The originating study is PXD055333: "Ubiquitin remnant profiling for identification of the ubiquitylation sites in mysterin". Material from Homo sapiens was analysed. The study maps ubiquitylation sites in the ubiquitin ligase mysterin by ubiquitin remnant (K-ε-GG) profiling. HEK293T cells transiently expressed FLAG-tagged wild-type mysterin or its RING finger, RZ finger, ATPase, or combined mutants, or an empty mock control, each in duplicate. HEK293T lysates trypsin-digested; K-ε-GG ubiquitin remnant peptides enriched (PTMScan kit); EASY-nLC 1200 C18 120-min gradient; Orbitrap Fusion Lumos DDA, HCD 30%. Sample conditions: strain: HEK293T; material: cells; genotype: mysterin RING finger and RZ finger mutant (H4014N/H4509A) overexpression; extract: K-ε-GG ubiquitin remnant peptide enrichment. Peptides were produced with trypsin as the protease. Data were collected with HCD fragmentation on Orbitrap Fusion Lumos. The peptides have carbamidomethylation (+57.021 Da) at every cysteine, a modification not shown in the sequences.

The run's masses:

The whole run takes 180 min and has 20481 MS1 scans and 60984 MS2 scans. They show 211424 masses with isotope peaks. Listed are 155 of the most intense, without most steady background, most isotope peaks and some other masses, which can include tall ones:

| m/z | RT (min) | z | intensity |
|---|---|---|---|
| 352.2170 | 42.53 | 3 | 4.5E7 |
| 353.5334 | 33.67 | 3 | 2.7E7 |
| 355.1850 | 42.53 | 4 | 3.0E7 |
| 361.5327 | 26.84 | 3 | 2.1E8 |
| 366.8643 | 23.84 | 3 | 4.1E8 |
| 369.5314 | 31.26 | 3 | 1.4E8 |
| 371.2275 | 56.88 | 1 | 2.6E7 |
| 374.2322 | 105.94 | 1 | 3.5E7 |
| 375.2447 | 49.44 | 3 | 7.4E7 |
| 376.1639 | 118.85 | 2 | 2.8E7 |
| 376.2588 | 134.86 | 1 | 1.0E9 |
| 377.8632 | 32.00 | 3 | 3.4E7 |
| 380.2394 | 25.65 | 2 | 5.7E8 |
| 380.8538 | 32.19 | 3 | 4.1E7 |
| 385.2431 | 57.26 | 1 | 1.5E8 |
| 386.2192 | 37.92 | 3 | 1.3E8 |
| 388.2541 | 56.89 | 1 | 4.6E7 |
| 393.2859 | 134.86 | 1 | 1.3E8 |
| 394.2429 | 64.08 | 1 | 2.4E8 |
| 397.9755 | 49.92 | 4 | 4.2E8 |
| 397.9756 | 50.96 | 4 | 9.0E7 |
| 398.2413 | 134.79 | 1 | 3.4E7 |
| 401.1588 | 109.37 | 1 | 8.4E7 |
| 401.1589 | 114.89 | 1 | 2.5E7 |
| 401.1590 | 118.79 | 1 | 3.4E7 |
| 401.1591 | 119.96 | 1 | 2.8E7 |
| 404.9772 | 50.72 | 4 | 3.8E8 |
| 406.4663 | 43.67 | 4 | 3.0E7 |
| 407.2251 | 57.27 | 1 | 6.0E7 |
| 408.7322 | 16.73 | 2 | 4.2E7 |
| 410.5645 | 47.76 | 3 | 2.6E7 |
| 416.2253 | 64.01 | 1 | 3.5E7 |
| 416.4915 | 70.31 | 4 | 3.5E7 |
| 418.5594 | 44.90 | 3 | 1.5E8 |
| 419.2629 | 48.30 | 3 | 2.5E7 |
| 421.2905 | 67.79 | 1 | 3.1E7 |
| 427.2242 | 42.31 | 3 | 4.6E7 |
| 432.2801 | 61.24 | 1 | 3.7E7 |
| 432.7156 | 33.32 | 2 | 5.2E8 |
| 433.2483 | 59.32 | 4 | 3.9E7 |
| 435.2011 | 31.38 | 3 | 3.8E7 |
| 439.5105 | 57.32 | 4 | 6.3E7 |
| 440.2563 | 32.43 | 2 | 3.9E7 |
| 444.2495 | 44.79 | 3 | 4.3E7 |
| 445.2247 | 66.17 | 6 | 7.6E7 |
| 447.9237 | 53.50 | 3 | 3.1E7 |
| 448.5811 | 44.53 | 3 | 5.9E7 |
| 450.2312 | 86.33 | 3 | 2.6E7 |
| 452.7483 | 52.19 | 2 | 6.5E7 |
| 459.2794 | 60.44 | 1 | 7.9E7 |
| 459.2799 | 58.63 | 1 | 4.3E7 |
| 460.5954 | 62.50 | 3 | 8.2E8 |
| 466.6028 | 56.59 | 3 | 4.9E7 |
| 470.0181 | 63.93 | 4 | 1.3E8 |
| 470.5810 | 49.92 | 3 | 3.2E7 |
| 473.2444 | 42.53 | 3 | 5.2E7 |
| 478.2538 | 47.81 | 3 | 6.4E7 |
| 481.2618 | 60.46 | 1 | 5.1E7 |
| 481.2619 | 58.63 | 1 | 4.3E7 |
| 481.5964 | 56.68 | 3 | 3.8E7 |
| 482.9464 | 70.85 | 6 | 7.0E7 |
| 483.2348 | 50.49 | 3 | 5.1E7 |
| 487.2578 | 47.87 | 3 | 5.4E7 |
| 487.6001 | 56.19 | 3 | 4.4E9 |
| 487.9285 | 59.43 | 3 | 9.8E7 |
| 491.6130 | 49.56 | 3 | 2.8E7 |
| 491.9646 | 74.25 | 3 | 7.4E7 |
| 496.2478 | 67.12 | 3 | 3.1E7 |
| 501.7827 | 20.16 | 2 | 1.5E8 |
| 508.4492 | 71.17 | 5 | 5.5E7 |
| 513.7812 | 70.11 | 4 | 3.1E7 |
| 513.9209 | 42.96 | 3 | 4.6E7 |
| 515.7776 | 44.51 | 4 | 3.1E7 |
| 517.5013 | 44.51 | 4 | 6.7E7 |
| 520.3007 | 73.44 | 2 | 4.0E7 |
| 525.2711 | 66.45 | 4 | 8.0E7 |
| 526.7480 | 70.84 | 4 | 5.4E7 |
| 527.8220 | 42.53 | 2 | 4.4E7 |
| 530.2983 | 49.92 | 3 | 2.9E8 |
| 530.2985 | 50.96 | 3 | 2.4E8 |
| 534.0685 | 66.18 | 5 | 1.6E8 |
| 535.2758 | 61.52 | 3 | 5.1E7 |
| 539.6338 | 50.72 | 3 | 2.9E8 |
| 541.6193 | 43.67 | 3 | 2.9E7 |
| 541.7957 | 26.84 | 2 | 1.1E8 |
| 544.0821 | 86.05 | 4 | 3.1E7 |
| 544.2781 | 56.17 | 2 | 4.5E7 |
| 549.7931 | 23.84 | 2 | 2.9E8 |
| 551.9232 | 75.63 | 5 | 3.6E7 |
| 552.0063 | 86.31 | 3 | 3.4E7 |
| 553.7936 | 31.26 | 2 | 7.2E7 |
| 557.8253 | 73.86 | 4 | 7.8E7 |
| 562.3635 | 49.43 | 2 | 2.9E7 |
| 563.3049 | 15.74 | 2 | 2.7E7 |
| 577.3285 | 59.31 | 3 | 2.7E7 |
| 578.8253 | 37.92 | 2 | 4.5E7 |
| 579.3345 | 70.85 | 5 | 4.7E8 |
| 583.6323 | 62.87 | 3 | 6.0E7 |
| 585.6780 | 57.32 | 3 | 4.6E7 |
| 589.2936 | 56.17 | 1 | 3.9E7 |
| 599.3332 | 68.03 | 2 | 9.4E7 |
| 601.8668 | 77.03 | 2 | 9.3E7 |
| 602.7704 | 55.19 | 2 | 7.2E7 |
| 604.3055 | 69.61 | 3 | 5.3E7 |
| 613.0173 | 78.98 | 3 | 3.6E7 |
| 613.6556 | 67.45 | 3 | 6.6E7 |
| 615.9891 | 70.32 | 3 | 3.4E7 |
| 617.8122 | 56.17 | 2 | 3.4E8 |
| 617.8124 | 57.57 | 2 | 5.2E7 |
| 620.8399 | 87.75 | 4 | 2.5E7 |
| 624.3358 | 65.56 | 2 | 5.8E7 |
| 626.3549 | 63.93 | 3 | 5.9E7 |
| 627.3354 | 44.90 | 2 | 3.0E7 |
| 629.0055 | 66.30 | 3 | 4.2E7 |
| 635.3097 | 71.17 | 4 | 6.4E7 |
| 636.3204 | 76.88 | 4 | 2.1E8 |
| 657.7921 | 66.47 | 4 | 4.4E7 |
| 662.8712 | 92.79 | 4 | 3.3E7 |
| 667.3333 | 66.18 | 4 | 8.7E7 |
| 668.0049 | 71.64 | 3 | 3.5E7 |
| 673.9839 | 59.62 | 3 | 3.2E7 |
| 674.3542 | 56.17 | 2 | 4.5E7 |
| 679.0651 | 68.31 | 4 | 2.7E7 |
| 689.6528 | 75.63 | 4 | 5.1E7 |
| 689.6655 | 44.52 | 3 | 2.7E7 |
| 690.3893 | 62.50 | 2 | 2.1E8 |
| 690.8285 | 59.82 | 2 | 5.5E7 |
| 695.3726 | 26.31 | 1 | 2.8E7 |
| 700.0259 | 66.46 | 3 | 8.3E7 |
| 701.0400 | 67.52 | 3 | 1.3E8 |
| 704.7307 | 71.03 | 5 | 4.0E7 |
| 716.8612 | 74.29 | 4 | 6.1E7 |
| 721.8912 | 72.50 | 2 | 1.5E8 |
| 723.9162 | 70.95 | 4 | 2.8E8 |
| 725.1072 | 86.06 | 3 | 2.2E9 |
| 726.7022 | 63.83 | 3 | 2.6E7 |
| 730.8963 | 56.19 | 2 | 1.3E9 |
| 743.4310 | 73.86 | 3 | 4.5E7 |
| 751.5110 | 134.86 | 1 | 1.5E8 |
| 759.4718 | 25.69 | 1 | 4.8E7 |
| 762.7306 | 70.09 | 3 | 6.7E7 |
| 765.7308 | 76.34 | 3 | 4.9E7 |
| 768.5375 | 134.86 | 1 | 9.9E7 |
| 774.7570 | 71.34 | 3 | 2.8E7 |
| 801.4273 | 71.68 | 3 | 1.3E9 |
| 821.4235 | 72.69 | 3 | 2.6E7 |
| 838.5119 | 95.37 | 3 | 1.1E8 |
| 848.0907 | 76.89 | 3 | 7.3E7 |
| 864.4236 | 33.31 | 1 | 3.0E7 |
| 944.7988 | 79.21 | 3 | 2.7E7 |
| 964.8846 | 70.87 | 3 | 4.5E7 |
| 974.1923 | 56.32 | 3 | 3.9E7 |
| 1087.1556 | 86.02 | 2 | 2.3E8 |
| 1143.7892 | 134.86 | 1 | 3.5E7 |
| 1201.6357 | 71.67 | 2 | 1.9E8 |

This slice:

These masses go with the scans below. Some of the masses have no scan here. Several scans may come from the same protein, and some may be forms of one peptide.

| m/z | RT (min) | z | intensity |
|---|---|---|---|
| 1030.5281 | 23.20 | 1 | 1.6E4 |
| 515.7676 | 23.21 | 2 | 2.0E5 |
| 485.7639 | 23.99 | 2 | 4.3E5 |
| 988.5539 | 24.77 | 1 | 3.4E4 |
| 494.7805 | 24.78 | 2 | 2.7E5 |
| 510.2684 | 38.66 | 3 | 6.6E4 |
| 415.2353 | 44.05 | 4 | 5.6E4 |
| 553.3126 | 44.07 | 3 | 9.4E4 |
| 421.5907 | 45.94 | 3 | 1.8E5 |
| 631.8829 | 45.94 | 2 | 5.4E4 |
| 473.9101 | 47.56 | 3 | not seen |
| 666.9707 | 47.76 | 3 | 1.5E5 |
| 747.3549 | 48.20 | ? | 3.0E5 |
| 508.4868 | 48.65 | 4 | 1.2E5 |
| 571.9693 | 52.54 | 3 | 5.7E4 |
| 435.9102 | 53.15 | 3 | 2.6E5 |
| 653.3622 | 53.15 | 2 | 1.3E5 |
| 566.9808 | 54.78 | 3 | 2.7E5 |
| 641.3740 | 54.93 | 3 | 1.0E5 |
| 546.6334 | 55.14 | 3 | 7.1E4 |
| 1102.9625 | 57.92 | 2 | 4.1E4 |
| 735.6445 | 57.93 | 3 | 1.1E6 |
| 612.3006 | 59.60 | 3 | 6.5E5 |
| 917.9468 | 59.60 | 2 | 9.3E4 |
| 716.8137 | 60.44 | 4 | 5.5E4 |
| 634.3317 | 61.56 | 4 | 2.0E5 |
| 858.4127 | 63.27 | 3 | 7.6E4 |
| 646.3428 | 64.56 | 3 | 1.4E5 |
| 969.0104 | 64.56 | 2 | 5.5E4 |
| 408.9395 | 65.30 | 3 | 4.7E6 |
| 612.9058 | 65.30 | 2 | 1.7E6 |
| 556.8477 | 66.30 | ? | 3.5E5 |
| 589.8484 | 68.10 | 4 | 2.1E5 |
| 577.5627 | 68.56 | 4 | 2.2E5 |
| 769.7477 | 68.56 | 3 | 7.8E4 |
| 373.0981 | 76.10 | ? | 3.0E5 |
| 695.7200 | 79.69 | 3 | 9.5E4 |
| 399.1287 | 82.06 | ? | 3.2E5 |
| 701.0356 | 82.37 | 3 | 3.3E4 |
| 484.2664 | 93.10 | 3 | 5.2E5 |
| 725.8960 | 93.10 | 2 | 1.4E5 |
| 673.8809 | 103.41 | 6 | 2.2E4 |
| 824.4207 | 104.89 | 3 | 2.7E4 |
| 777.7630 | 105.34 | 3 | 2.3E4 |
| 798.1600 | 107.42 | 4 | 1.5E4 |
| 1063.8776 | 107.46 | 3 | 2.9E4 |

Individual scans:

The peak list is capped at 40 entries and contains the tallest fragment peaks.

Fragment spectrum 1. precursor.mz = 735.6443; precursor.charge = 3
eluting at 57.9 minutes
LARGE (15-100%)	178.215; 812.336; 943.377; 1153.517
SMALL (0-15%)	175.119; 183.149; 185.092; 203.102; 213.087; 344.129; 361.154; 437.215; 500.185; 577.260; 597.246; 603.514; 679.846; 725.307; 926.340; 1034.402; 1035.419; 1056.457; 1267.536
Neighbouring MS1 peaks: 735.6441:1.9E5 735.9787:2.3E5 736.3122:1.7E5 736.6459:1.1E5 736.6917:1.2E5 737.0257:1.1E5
What it could be:
- ETMCSSK[+114.0429]NPIMSQCFDR (confidence 99%)
Fragment assignments:
175.12: y1
203.10: a2
213.09: b2-H2O
344.13: b3-H2O
437.22: y3
577.26: y9^2
597.25: y4
725.31: y5
812.34: y6
926.34: y7-NH3
943.38: y7
1034.40: b8-H2O
1056.46: y8
1153.52: y9

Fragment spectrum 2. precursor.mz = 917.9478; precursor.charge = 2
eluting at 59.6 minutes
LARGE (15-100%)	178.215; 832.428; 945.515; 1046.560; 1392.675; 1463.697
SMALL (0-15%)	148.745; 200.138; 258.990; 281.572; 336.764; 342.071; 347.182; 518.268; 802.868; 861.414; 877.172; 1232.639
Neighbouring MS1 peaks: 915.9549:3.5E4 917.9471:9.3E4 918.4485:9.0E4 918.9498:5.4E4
What it could be:
- K[+114.0429]EACWTISNITAGNR (confidence 99%)
Fragment assignments:
518.27: y5
832.43: y8
945.52: y9
1046.56: y10
1232.64: y11
1392.68: y12
1463.70: y13

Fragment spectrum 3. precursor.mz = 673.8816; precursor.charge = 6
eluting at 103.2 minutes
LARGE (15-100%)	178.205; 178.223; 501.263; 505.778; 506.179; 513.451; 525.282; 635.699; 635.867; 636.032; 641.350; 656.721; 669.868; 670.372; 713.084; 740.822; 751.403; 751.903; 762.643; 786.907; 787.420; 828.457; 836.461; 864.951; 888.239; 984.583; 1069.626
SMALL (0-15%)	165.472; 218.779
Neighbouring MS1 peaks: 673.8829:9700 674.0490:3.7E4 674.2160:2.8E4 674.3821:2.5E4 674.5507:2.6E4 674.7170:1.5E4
What it could be:
- MVPPVQVSPLIKLGRYSALFLGVAYGATRYNYLKPR (confidence 60%)
Fragment assignments:
501.26: y12^3
641.35: y10^2
669.87: y11^2
670.37: y11^2 M+1
751.40: b7
786.91: y13^2
864.95: y15^2

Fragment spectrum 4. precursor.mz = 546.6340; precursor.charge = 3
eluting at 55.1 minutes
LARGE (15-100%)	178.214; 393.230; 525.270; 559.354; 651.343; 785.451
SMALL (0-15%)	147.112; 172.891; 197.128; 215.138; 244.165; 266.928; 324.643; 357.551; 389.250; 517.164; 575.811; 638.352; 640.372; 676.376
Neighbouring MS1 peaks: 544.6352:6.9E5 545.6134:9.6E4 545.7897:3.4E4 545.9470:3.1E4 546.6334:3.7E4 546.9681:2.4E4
What it could be:
- PALQDLSQPEGLK[+114.0429]K (confidence 85%)
Fragment assignments:
147.11: y1
389.25: y2
393.23: y6^2
525.27: b5
559.35: y4
638.35: b6
785.45: y6

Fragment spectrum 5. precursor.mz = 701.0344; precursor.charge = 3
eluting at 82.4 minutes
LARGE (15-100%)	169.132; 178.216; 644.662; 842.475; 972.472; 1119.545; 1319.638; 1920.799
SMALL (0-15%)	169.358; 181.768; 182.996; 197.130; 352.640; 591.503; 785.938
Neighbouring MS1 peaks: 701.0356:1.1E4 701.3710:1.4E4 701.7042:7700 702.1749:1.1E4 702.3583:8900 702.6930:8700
What it could be:
- AVPVGGTTVSLFGK[+114.0429]YGMFR (confidence 60%)
Fragment assignments:
972.47: y7
1119.55: y8
1319.64: y10

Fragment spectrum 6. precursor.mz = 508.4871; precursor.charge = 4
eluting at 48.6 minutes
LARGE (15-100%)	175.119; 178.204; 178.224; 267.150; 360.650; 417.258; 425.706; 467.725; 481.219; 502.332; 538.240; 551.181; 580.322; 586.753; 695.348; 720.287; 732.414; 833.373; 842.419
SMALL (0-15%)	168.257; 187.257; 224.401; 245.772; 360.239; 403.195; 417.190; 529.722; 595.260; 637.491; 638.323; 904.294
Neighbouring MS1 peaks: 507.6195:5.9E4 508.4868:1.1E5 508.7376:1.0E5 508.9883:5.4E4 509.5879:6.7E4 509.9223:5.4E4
What it could be:
- DCHHLGIQNNFDYK[+114.0429]R (confidence 99%)
Fragment assignments:
175.12: y1
360.65: b6^2
417.19: b7^2
417.26: y2
481.22: b8^2
529.72: b9-NH3^2
538.24: b9^2
580.32: y3
586.75: b10-NH3^2
595.26: b10^2
695.35: y4
720.29: b6
833.37: b7
842.42: y5

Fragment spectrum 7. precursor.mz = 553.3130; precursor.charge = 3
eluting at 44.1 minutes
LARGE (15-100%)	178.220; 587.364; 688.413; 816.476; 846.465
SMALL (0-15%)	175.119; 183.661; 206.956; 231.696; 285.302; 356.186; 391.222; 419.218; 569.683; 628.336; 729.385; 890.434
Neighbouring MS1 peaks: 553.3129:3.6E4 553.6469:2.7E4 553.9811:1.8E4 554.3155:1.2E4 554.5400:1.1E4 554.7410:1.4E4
What it could be:
- KAAEEVTLQTGIK[+114.0429]R (confidence 90%)
Fragment assignments:
175.12: y1
356.19: b7-H2O^2
587.36: y4
628.34: b6
688.41: y5
729.39: b7
816.48: y6

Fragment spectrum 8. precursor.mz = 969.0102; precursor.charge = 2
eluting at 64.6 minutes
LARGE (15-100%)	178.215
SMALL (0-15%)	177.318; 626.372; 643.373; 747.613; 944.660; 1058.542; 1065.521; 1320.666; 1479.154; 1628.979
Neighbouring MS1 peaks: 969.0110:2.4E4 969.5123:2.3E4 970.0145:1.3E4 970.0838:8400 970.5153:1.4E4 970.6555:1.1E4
What it could be:
- NLFK[+114.0429]YVGETQPTGQIK (confidence 90%)
Fragment assignments:
643.37: y6
1058.54: y10
1065.52: b8
1320.67: y12

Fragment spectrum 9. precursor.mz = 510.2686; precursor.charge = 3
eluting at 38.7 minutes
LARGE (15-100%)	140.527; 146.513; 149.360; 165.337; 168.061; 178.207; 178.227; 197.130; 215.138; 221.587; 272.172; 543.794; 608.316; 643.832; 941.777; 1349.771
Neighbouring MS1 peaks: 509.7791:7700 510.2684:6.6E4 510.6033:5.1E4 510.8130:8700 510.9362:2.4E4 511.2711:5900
What it could be:
- EIAEAVKNCK[+114.0429]PR (confidence 45%)
- EIAEAVK[+114.0429]NCKPR (confidence 45%)
The fragments leave the site open.
Fragment assignments (first sequence):
215.14: a2
272.17: y2
543.79: y8^2
608.32: y9^2
643.83: y10^2

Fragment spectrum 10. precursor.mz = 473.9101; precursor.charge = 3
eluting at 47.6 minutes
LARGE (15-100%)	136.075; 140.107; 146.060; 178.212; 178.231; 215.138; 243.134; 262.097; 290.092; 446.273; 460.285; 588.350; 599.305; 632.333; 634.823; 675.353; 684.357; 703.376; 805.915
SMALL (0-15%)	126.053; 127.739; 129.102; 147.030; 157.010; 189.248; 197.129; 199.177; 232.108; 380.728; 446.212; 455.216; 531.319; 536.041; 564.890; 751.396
What it could be:
- LEELTMDGAK[+114.0429]AK (confidence 80%)
- LEELTMDGAKAK[+114.0429] (confidence 10%)
The fragments leave the site open.
Fragment assignments (first sequence):
129.10: y1-H2O
215.14: a2
243.13: b2
460.29: y3
531.32: y4
588.35: y5
703.38: y6

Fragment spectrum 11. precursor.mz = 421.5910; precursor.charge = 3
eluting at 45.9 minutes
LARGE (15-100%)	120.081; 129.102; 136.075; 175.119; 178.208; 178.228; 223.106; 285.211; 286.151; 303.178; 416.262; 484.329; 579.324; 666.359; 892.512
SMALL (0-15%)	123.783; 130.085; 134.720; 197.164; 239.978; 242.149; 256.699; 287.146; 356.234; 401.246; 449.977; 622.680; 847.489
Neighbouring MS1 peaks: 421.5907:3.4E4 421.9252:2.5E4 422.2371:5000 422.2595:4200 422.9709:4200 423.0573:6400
What it could be:
- KK[+114.0429]LLSYIQR (confidence 90%)
- K[+114.0429]KLLSYIQR (confidence 10%)
The fragments leave the site open.
Fragment assignments (first sequence):
136.08: immonium Y
175.12: y1
242.15: internal IQ
286.15: y2-NH3
303.18: y2
416.26: y3
484.33: b3
579.32: y4
666.36: y5
892.51: y7

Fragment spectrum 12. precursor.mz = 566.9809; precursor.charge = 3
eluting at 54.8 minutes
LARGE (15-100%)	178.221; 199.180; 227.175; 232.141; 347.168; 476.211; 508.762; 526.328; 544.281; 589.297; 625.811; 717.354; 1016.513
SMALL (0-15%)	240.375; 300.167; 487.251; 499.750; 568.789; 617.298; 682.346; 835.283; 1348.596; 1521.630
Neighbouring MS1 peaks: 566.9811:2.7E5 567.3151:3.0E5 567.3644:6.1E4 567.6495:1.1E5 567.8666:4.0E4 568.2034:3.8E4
What it could be: none found

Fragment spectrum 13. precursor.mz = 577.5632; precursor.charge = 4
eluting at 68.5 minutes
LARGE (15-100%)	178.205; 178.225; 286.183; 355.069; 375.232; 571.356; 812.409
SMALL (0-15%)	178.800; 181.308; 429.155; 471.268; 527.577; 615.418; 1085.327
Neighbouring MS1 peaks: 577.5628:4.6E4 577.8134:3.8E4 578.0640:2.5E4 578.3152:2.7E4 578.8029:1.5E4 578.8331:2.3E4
What it could be:
- GK[+114.0429]NPPPEFAKVSPCLPVLSR (confidence 30%)
- GKNPPPEFAK[+114.0429]VSPCLPVLSR (confidence 25%)
The fragments leave the site open.
Fragment assignments (first sequence):
286.18: y5^2
375.23: y3
471.27: y8^2
571.36: y5
812.41: b14^2

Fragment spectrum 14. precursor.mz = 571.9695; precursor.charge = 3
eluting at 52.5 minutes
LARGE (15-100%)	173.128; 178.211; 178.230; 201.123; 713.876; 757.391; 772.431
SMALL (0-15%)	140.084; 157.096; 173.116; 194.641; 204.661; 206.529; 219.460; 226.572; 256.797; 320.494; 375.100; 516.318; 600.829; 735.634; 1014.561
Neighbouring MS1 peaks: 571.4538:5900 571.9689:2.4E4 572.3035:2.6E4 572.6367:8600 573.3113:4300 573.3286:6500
What it could be:
- SISPEWK[+114.0429]QQLQQK (confidence 99%)
Fragment assignments:
173.13: a2
201.12: b2
516.32: y4
600.83: y8^2
713.88: y10^2
757.39: y11^2
772.43: y6
1014.56: y7

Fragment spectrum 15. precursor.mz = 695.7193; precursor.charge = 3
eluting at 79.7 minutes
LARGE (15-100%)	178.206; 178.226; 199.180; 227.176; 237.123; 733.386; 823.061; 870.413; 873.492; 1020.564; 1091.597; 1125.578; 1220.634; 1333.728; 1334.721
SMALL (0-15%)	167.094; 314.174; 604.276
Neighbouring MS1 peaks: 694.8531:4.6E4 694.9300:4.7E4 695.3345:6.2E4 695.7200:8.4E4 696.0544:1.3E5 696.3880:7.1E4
What it could be:
- LLQSNPVLEAFGNAK[+114.0429]TLR (confidence 90%)
Fragment assignments:
199.18: a2
227.18: b2
314.17: internal LEA
873.49: y7
1020.56: y8
1091.60: y9
1220.63: y10
1333.73: y11
1334.72: y11 M+1

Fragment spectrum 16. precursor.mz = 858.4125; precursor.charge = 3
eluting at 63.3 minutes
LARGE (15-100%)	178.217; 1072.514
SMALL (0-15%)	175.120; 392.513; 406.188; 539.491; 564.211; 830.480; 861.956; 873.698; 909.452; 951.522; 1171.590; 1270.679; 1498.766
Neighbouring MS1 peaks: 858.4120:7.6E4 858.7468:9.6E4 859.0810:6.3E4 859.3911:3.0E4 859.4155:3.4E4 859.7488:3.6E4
What it could be:
- SGCQMSVTPQGGIVVYGGYSK[+114.0429]QR (confidence 90%)
Fragment assignments:
175.12: y1
861.96: y15^2
909.45: y7
1072.51: y8
1171.59: y9
1270.68: y10

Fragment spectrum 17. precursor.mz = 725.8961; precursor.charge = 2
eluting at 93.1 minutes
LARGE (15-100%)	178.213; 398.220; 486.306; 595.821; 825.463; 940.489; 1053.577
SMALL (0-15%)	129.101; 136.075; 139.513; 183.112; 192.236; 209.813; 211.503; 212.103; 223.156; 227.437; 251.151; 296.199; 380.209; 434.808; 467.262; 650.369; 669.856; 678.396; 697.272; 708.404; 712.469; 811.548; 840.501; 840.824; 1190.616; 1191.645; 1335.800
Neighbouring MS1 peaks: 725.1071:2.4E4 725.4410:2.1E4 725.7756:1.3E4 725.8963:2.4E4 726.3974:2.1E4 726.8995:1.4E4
What it could be:
- LFHIDFGYILGR (confidence 90%)
Fragment assignments:
136.08: immonium Y
223.16: internal HI-CO
251.15: internal HI
380.21: b3-H2O
398.22: b3
595.82: y10^2
678.40: y6
825.46: y7
940.49: y8
1053.58: y9

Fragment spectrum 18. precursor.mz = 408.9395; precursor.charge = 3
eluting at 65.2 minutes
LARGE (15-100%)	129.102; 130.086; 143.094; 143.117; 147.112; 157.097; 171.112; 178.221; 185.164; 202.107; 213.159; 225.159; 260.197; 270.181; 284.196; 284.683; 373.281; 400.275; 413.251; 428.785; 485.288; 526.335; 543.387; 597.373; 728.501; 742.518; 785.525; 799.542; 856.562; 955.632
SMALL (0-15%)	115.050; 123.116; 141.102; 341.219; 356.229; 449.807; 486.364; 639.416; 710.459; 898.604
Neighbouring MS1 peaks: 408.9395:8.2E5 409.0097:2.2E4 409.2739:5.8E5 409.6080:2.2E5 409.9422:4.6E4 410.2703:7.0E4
What it could be:
- VGLVAK[+114.0429]GLLLK (confidence 99%)
Fragment assignments:
129.10: a2
130.09: y1-NH3
143.12: internal GL-CO
147.11: y1
157.10: b2
171.11: internal GL
185.16: internal LV-CO
213.16: internal LV
260.20: y2
270.18: b3
284.20: internal LVA
341.22: internal GLVA
373.28: y3
413.25: internal VAK[+114.0429]
428.79: y7^2
486.36: y4
526.34: internal LVAK[+114.0429]
543.39: y5
785.53: y6
856.56: y7
955.63: y8

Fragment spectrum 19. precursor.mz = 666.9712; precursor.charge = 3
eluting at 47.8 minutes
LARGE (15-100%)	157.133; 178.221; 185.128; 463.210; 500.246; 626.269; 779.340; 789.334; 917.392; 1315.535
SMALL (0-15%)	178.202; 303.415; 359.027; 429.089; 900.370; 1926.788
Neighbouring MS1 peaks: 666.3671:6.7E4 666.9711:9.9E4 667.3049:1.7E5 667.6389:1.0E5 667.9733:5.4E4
What it could be:
- ALEQK[+114.0429]PDDAQYYCQR (confidence 99%)
Fragment assignments:
157.13: a2
185.13: b2
463.21: y3
500.25: internal EQK[+114.0429]
626.27: y4
779.34: y11^2
789.33: y5
900.37: y6-NH3
917.39: y6
1315.54: y10

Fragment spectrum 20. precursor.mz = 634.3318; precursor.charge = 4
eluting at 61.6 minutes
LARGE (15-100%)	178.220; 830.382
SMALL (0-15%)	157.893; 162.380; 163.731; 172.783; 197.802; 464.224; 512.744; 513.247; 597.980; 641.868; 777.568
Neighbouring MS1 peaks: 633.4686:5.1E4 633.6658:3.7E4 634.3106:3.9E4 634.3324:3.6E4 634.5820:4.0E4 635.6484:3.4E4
What it could be:
- RIQK[+114.0429]ELADITLDPPPNCSAGPK (confidence 60%)
Fragment assignments:
464.22: y9^2
512.74: y10^2
513.25: y10^2 M+1
641.87: b10^2
830.38: y8

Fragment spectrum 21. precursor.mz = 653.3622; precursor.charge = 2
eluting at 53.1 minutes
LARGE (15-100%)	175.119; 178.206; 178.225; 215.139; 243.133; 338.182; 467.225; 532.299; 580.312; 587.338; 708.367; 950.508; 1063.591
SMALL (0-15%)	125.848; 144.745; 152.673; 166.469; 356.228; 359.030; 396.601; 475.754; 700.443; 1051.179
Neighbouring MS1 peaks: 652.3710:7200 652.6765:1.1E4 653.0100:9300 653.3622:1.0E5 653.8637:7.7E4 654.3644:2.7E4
What it could be:
- EILK[+114.0429]QIEYR (confidence 99%)
Fragment assignments:
175.12: y1
215.14: a2
243.13: b2
338.18: y2
356.23: internal LK[+114.0429]
467.23: y3
475.75: y6^2
532.30: y7^2
580.31: y4
708.37: y5
950.51: y6
1063.59: y7

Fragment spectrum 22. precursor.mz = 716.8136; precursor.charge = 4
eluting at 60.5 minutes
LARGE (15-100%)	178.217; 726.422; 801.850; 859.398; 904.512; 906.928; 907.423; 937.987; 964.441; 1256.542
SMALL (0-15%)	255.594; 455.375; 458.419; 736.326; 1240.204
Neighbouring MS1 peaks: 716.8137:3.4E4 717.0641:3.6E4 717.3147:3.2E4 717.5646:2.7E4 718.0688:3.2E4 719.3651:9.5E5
What it could be:
- ETMCSSK[+114.0429]NPIMSQCFDRSELSDK (confidence 60%)
Fragment assignments:
736.33: y12^2
801.85: y13^2
906.93: y15^2
907.42: y15^2 M+1
1256.54: y10

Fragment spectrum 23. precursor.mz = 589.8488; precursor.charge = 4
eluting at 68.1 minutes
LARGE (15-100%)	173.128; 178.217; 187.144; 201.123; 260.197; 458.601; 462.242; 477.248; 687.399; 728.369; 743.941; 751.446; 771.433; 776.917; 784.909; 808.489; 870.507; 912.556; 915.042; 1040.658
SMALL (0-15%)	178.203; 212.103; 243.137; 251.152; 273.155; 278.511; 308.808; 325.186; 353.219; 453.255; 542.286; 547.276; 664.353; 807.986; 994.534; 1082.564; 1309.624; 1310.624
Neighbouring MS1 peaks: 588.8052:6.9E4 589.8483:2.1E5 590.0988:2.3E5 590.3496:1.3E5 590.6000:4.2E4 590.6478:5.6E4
What it could be: none found

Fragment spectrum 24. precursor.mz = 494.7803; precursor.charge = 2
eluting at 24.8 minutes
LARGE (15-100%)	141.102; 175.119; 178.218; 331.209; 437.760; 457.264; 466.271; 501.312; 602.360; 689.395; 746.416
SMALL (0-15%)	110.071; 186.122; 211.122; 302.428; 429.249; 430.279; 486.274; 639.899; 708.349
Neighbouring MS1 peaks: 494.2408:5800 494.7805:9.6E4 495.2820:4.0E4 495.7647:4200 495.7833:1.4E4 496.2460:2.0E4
What it could be:
- K[+114.0429]GSTAVGVR (confidence 99%)
Fragment assignments:
175.12: y1
331.21: y3
430.28: y4
486.27: precursor-NH3^2
501.31: y5
602.36: y6
689.40: y7
746.42: y8

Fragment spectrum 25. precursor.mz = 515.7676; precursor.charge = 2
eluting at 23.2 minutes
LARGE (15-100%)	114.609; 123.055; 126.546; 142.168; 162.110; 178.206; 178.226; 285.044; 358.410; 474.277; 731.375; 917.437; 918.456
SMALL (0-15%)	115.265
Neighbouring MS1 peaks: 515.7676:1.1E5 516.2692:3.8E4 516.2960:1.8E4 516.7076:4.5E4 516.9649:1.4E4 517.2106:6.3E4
What it could be:
- LGEQEGK[+114.0429]R (confidence 90%)
Fragment assignments:
474.28: y3
731.38: y5
917.44: y7

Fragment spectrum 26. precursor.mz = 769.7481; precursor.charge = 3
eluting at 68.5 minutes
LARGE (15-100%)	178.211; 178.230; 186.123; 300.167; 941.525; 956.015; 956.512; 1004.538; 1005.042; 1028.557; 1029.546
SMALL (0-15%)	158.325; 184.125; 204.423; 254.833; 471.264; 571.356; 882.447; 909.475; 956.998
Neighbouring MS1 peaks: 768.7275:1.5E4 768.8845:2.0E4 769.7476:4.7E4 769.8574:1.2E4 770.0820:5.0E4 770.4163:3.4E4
What it could be:
- GKNPPPEFAK[+114.0429]VSPCLPVLSR (confidence 80%)
- GK[+114.0429]NPPPEFAKVSPCLPVLSR (confidence 10%)
The fragments leave the site open.
Fragment assignments (first sequence):
186.12: b2
300.17: b3
471.26: y8^2
571.36: y5
941.53: y8
956.02: y16^2
956.51: y16^2 M+1
1004.54: y17^2
1005.04: y17^2 M+1
1028.56: y9

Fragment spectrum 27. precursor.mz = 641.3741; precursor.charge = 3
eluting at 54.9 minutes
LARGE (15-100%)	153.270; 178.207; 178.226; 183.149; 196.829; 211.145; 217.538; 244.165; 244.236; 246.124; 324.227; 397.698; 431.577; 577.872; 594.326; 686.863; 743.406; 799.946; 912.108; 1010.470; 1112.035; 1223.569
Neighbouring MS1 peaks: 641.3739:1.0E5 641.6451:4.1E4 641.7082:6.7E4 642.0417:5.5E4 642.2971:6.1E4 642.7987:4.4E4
What it could be:
- IPLLIGGATTSK[+114.0429]THTAVK (confidence 65%)
- IPLLIGGATTSKTHTAVK[+114.0429] (confidence 20%)
The fragments leave the site open.
Fragment assignments (first sequence):
183.15: a2
211.15: b2
324.23: b3
594.33: y10^2
686.86: y13^2
743.41: y14^2
799.95: y15^2

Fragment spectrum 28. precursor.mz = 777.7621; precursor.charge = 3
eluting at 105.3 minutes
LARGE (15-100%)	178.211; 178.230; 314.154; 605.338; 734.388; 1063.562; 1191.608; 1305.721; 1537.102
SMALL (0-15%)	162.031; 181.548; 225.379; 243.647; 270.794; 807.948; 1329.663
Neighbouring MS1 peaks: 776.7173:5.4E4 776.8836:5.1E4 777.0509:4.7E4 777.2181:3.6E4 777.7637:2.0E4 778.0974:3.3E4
What it could be:
- MSLLQLVEILQSK[+114.0429]EPAYVR (confidence 60%)
Fragment assignments:
314.15: b3-H2O
605.34: y5
734.39: y6
1063.56: y8
1191.61: y9

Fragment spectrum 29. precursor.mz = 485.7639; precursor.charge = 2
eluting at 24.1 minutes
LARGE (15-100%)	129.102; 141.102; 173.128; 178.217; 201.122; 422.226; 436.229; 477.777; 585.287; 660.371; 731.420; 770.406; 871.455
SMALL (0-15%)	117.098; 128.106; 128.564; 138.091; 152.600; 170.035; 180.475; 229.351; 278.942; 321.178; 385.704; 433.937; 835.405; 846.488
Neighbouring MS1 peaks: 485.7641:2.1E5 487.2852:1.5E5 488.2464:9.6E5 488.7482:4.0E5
What it could be: unknown

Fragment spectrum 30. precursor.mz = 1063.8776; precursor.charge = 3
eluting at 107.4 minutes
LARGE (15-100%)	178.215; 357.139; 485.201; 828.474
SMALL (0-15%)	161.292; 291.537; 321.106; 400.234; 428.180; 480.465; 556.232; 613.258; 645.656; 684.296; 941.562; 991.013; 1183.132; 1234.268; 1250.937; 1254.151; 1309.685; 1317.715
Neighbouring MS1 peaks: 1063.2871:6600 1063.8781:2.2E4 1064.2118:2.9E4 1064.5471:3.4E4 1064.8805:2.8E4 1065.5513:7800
What it could be:
- [+42.0106]-GEAGAGAGASGGPEASPEAEVVK[+114.0429]LLPFLAPGAR (confidence 90%)
Fragment assignments:
357.14: b4
400.23: y4
428.18: b5
485.20: b6
556.23: b7
613.26: b8
684.30: b9
828.47: y8
941.56: y9
1317.72: y26^2

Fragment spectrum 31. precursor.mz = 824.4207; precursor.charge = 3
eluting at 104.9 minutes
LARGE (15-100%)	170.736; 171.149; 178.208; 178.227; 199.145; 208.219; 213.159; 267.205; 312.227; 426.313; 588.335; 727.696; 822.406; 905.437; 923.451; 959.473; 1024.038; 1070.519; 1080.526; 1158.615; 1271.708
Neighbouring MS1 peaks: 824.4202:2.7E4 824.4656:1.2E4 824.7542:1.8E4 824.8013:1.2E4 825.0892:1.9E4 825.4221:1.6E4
What it could be:
- VVLAAASHFFNLMFTTNMLESK (confidence 60%)
Fragment assignments:
171.15: a2
199.15: b2
312.23: b3
822.41: y7
905.44: y8-H2O
923.45: y8
1070.52: y9
1080.53: y19^2

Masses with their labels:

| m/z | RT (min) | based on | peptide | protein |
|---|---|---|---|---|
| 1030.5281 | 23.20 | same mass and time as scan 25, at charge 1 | LGEQEGK[+114.0429]R | KPNA6 |
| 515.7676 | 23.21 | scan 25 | LGEQEGK[+114.0429]R | KPNA6 |
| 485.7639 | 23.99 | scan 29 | unassigned | - |
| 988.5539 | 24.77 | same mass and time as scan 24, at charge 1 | K[+114.0429]GSTAVGVR | PSMA7 |
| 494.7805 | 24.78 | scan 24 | K[+114.0429]GSTAVGVR | PSMA7 |
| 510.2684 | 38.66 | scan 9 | EIAEAVKNCK[+114.0429]PR (site uncertain) | MTR |
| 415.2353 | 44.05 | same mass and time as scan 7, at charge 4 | KAAEEVTLQTGIK[+114.0429]R | MTR |
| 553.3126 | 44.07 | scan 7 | KAAEEVTLQTGIK[+114.0429]R | MTR |
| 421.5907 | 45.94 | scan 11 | KK[+114.0429]LLSYIQR (site uncertain) | SAMHD1 |
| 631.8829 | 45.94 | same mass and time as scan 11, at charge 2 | KK[+114.0429]LLSYIQR (site uncertain) | SAMHD1 |
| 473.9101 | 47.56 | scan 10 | LEELTMDGAK[+114.0429]AK (site uncertain) | NOP56 |
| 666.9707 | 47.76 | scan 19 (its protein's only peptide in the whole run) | ALEQK[+114.0429]PDDAQYYCQR | SUGT1 (rests on one peptide) |
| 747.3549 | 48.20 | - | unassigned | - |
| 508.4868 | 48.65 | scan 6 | DCHHLGIQNNFDYK[+114.0429]R | SAMHD1 |
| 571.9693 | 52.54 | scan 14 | SISPEWK[+114.0429]QQLQQK | MYO1C |
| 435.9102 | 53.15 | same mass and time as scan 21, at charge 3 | EILK[+114.0429]QIEYR | SAMHD1 |
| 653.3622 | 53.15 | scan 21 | EILK[+114.0429]QIEYR | SAMHD1 |
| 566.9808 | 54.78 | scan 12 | unassigned | - |
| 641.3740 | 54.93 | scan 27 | IPLLIGGATTSK[+114.0429]THTAVK (site uncertain) | MTR |
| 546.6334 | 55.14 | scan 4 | PALQDLSQPEGLK[+114.0429]K | MTR |
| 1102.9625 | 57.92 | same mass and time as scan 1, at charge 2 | ETMCSSK[+114.0429]NPIMSQCFDR | MYO1C |
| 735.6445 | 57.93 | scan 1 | ETMCSSK[+114.0429]NPIMSQCFDR | MYO1C |
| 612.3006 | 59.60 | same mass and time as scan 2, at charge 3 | K[+114.0429]EACWTISNITAGNR | KPNA6 (or a close relative) |
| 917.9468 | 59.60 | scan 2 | K[+114.0429]EACWTISNITAGNR | KPNA6 (or a close relative) |
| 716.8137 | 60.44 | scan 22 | ETMCSSK[+114.0429]NPIMSQCFDRSELSDK (uncertain) | MYO1C, if the peptide is right |
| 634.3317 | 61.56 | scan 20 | RIQK[+114.0429]ELADITLDPPPNCSAGPK (uncertain) | UBE2E1, if the peptide is right |
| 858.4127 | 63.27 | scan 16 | SGCQMSVTPQGGIVVYGGYSK[+114.0429]QR | KLHDC4 |
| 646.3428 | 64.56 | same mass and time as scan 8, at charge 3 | NLFK[+114.0429]YVGETQPTGQIK | SAMHD1 |
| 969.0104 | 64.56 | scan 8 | NLFK[+114.0429]YVGETQPTGQIK | SAMHD1 |
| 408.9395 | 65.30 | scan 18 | VGLVAK[+114.0429]GLLLK | ILF3 |
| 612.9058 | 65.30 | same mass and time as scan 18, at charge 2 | VGLVAK[+114.0429]GLLLK | ILF3 |
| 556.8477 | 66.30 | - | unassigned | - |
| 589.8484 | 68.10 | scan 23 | unassigned | - |
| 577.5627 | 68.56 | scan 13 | GK[+114.0429]NPPPEFAKVSPCLPVLSR (only a guess) | KPNA6, if the peptide is right |
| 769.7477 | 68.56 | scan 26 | GKNPPPEFAK[+114.0429]VSPCLPVLSR (site uncertain) | KPNA6 |
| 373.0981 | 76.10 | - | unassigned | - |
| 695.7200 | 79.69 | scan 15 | LLQSNPVLEAFGNAK[+114.0429]TLR | MYO1C (or a close relative) |
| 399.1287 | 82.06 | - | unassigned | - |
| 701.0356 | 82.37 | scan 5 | AVPVGGTTVSLFGK[+114.0429]YGMFR (uncertain) | PIK3C3, if the peptide is right |
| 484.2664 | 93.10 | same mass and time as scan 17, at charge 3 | LFHIDFGYILGR | PIK3C3 |
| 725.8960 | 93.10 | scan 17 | LFHIDFGYILGR | PIK3C3 |
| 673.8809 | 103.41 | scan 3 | MVPPVQVSPLIKLGRYSALFLGVAYGATRYNYLKPR (uncertain) | ATP5ME, if the peptide is right |
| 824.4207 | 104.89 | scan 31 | VVLAAASHFFNLMFTTNMLESK (uncertain) | KLHL7, if the peptide is right |
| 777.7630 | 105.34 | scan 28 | MSLLQLVEILQSK[+114.0429]EPAYVR (uncertain) | MYO1C, if the peptide is right |
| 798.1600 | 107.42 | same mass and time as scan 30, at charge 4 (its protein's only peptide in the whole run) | [+42.0106]-GEAGAGAGASGGPEASPEAEVVK[+114.0429]LLPFLAPGAR | HGH1 (rests on one peptide) |
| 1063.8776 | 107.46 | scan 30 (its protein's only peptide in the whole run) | [+42.0106]-GEAGAGAGASGGPEASPEAEVVK[+114.0429]LLPFLAPGAR | HGH1 (rests on one peptide) |

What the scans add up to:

- Scans 1, 14 and 15: 3 peptides of Unconventional myosin-Ic (MYO1C, O00159). These scans cover residues 174-191, 572-588 and 862-874 of its 1063 residues. 1 of the peptides could also come from a close relative. Scans 22 and 28 may belong here too.
- Scans 2, 25 and 26: 3 peptides of Importin subunit alpha-7 (KPNA6, O60684). These scans cover residues 240-259, 354-368 and 451-458 of its 536 residues. 1 of the peptides could also come from a close relative. Scan 13 may belong here too.
- Scans 4, 7, 9 and 27: 4 peptides of Methionine synthase (MTR, Q99707). These scans cover residues 3-16, 127-140, 333-344 and 854-871 of its 1265 residues.
- Scans 6, 8, 11 and 21: 4 peptides of Deoxynucleoside triphosphate triphosphohydrolase SAMHD1 (SAMHD1, Q9Y3Z3). These scans cover residues 98-106, 319-333 and 443-467 of its 626 residues.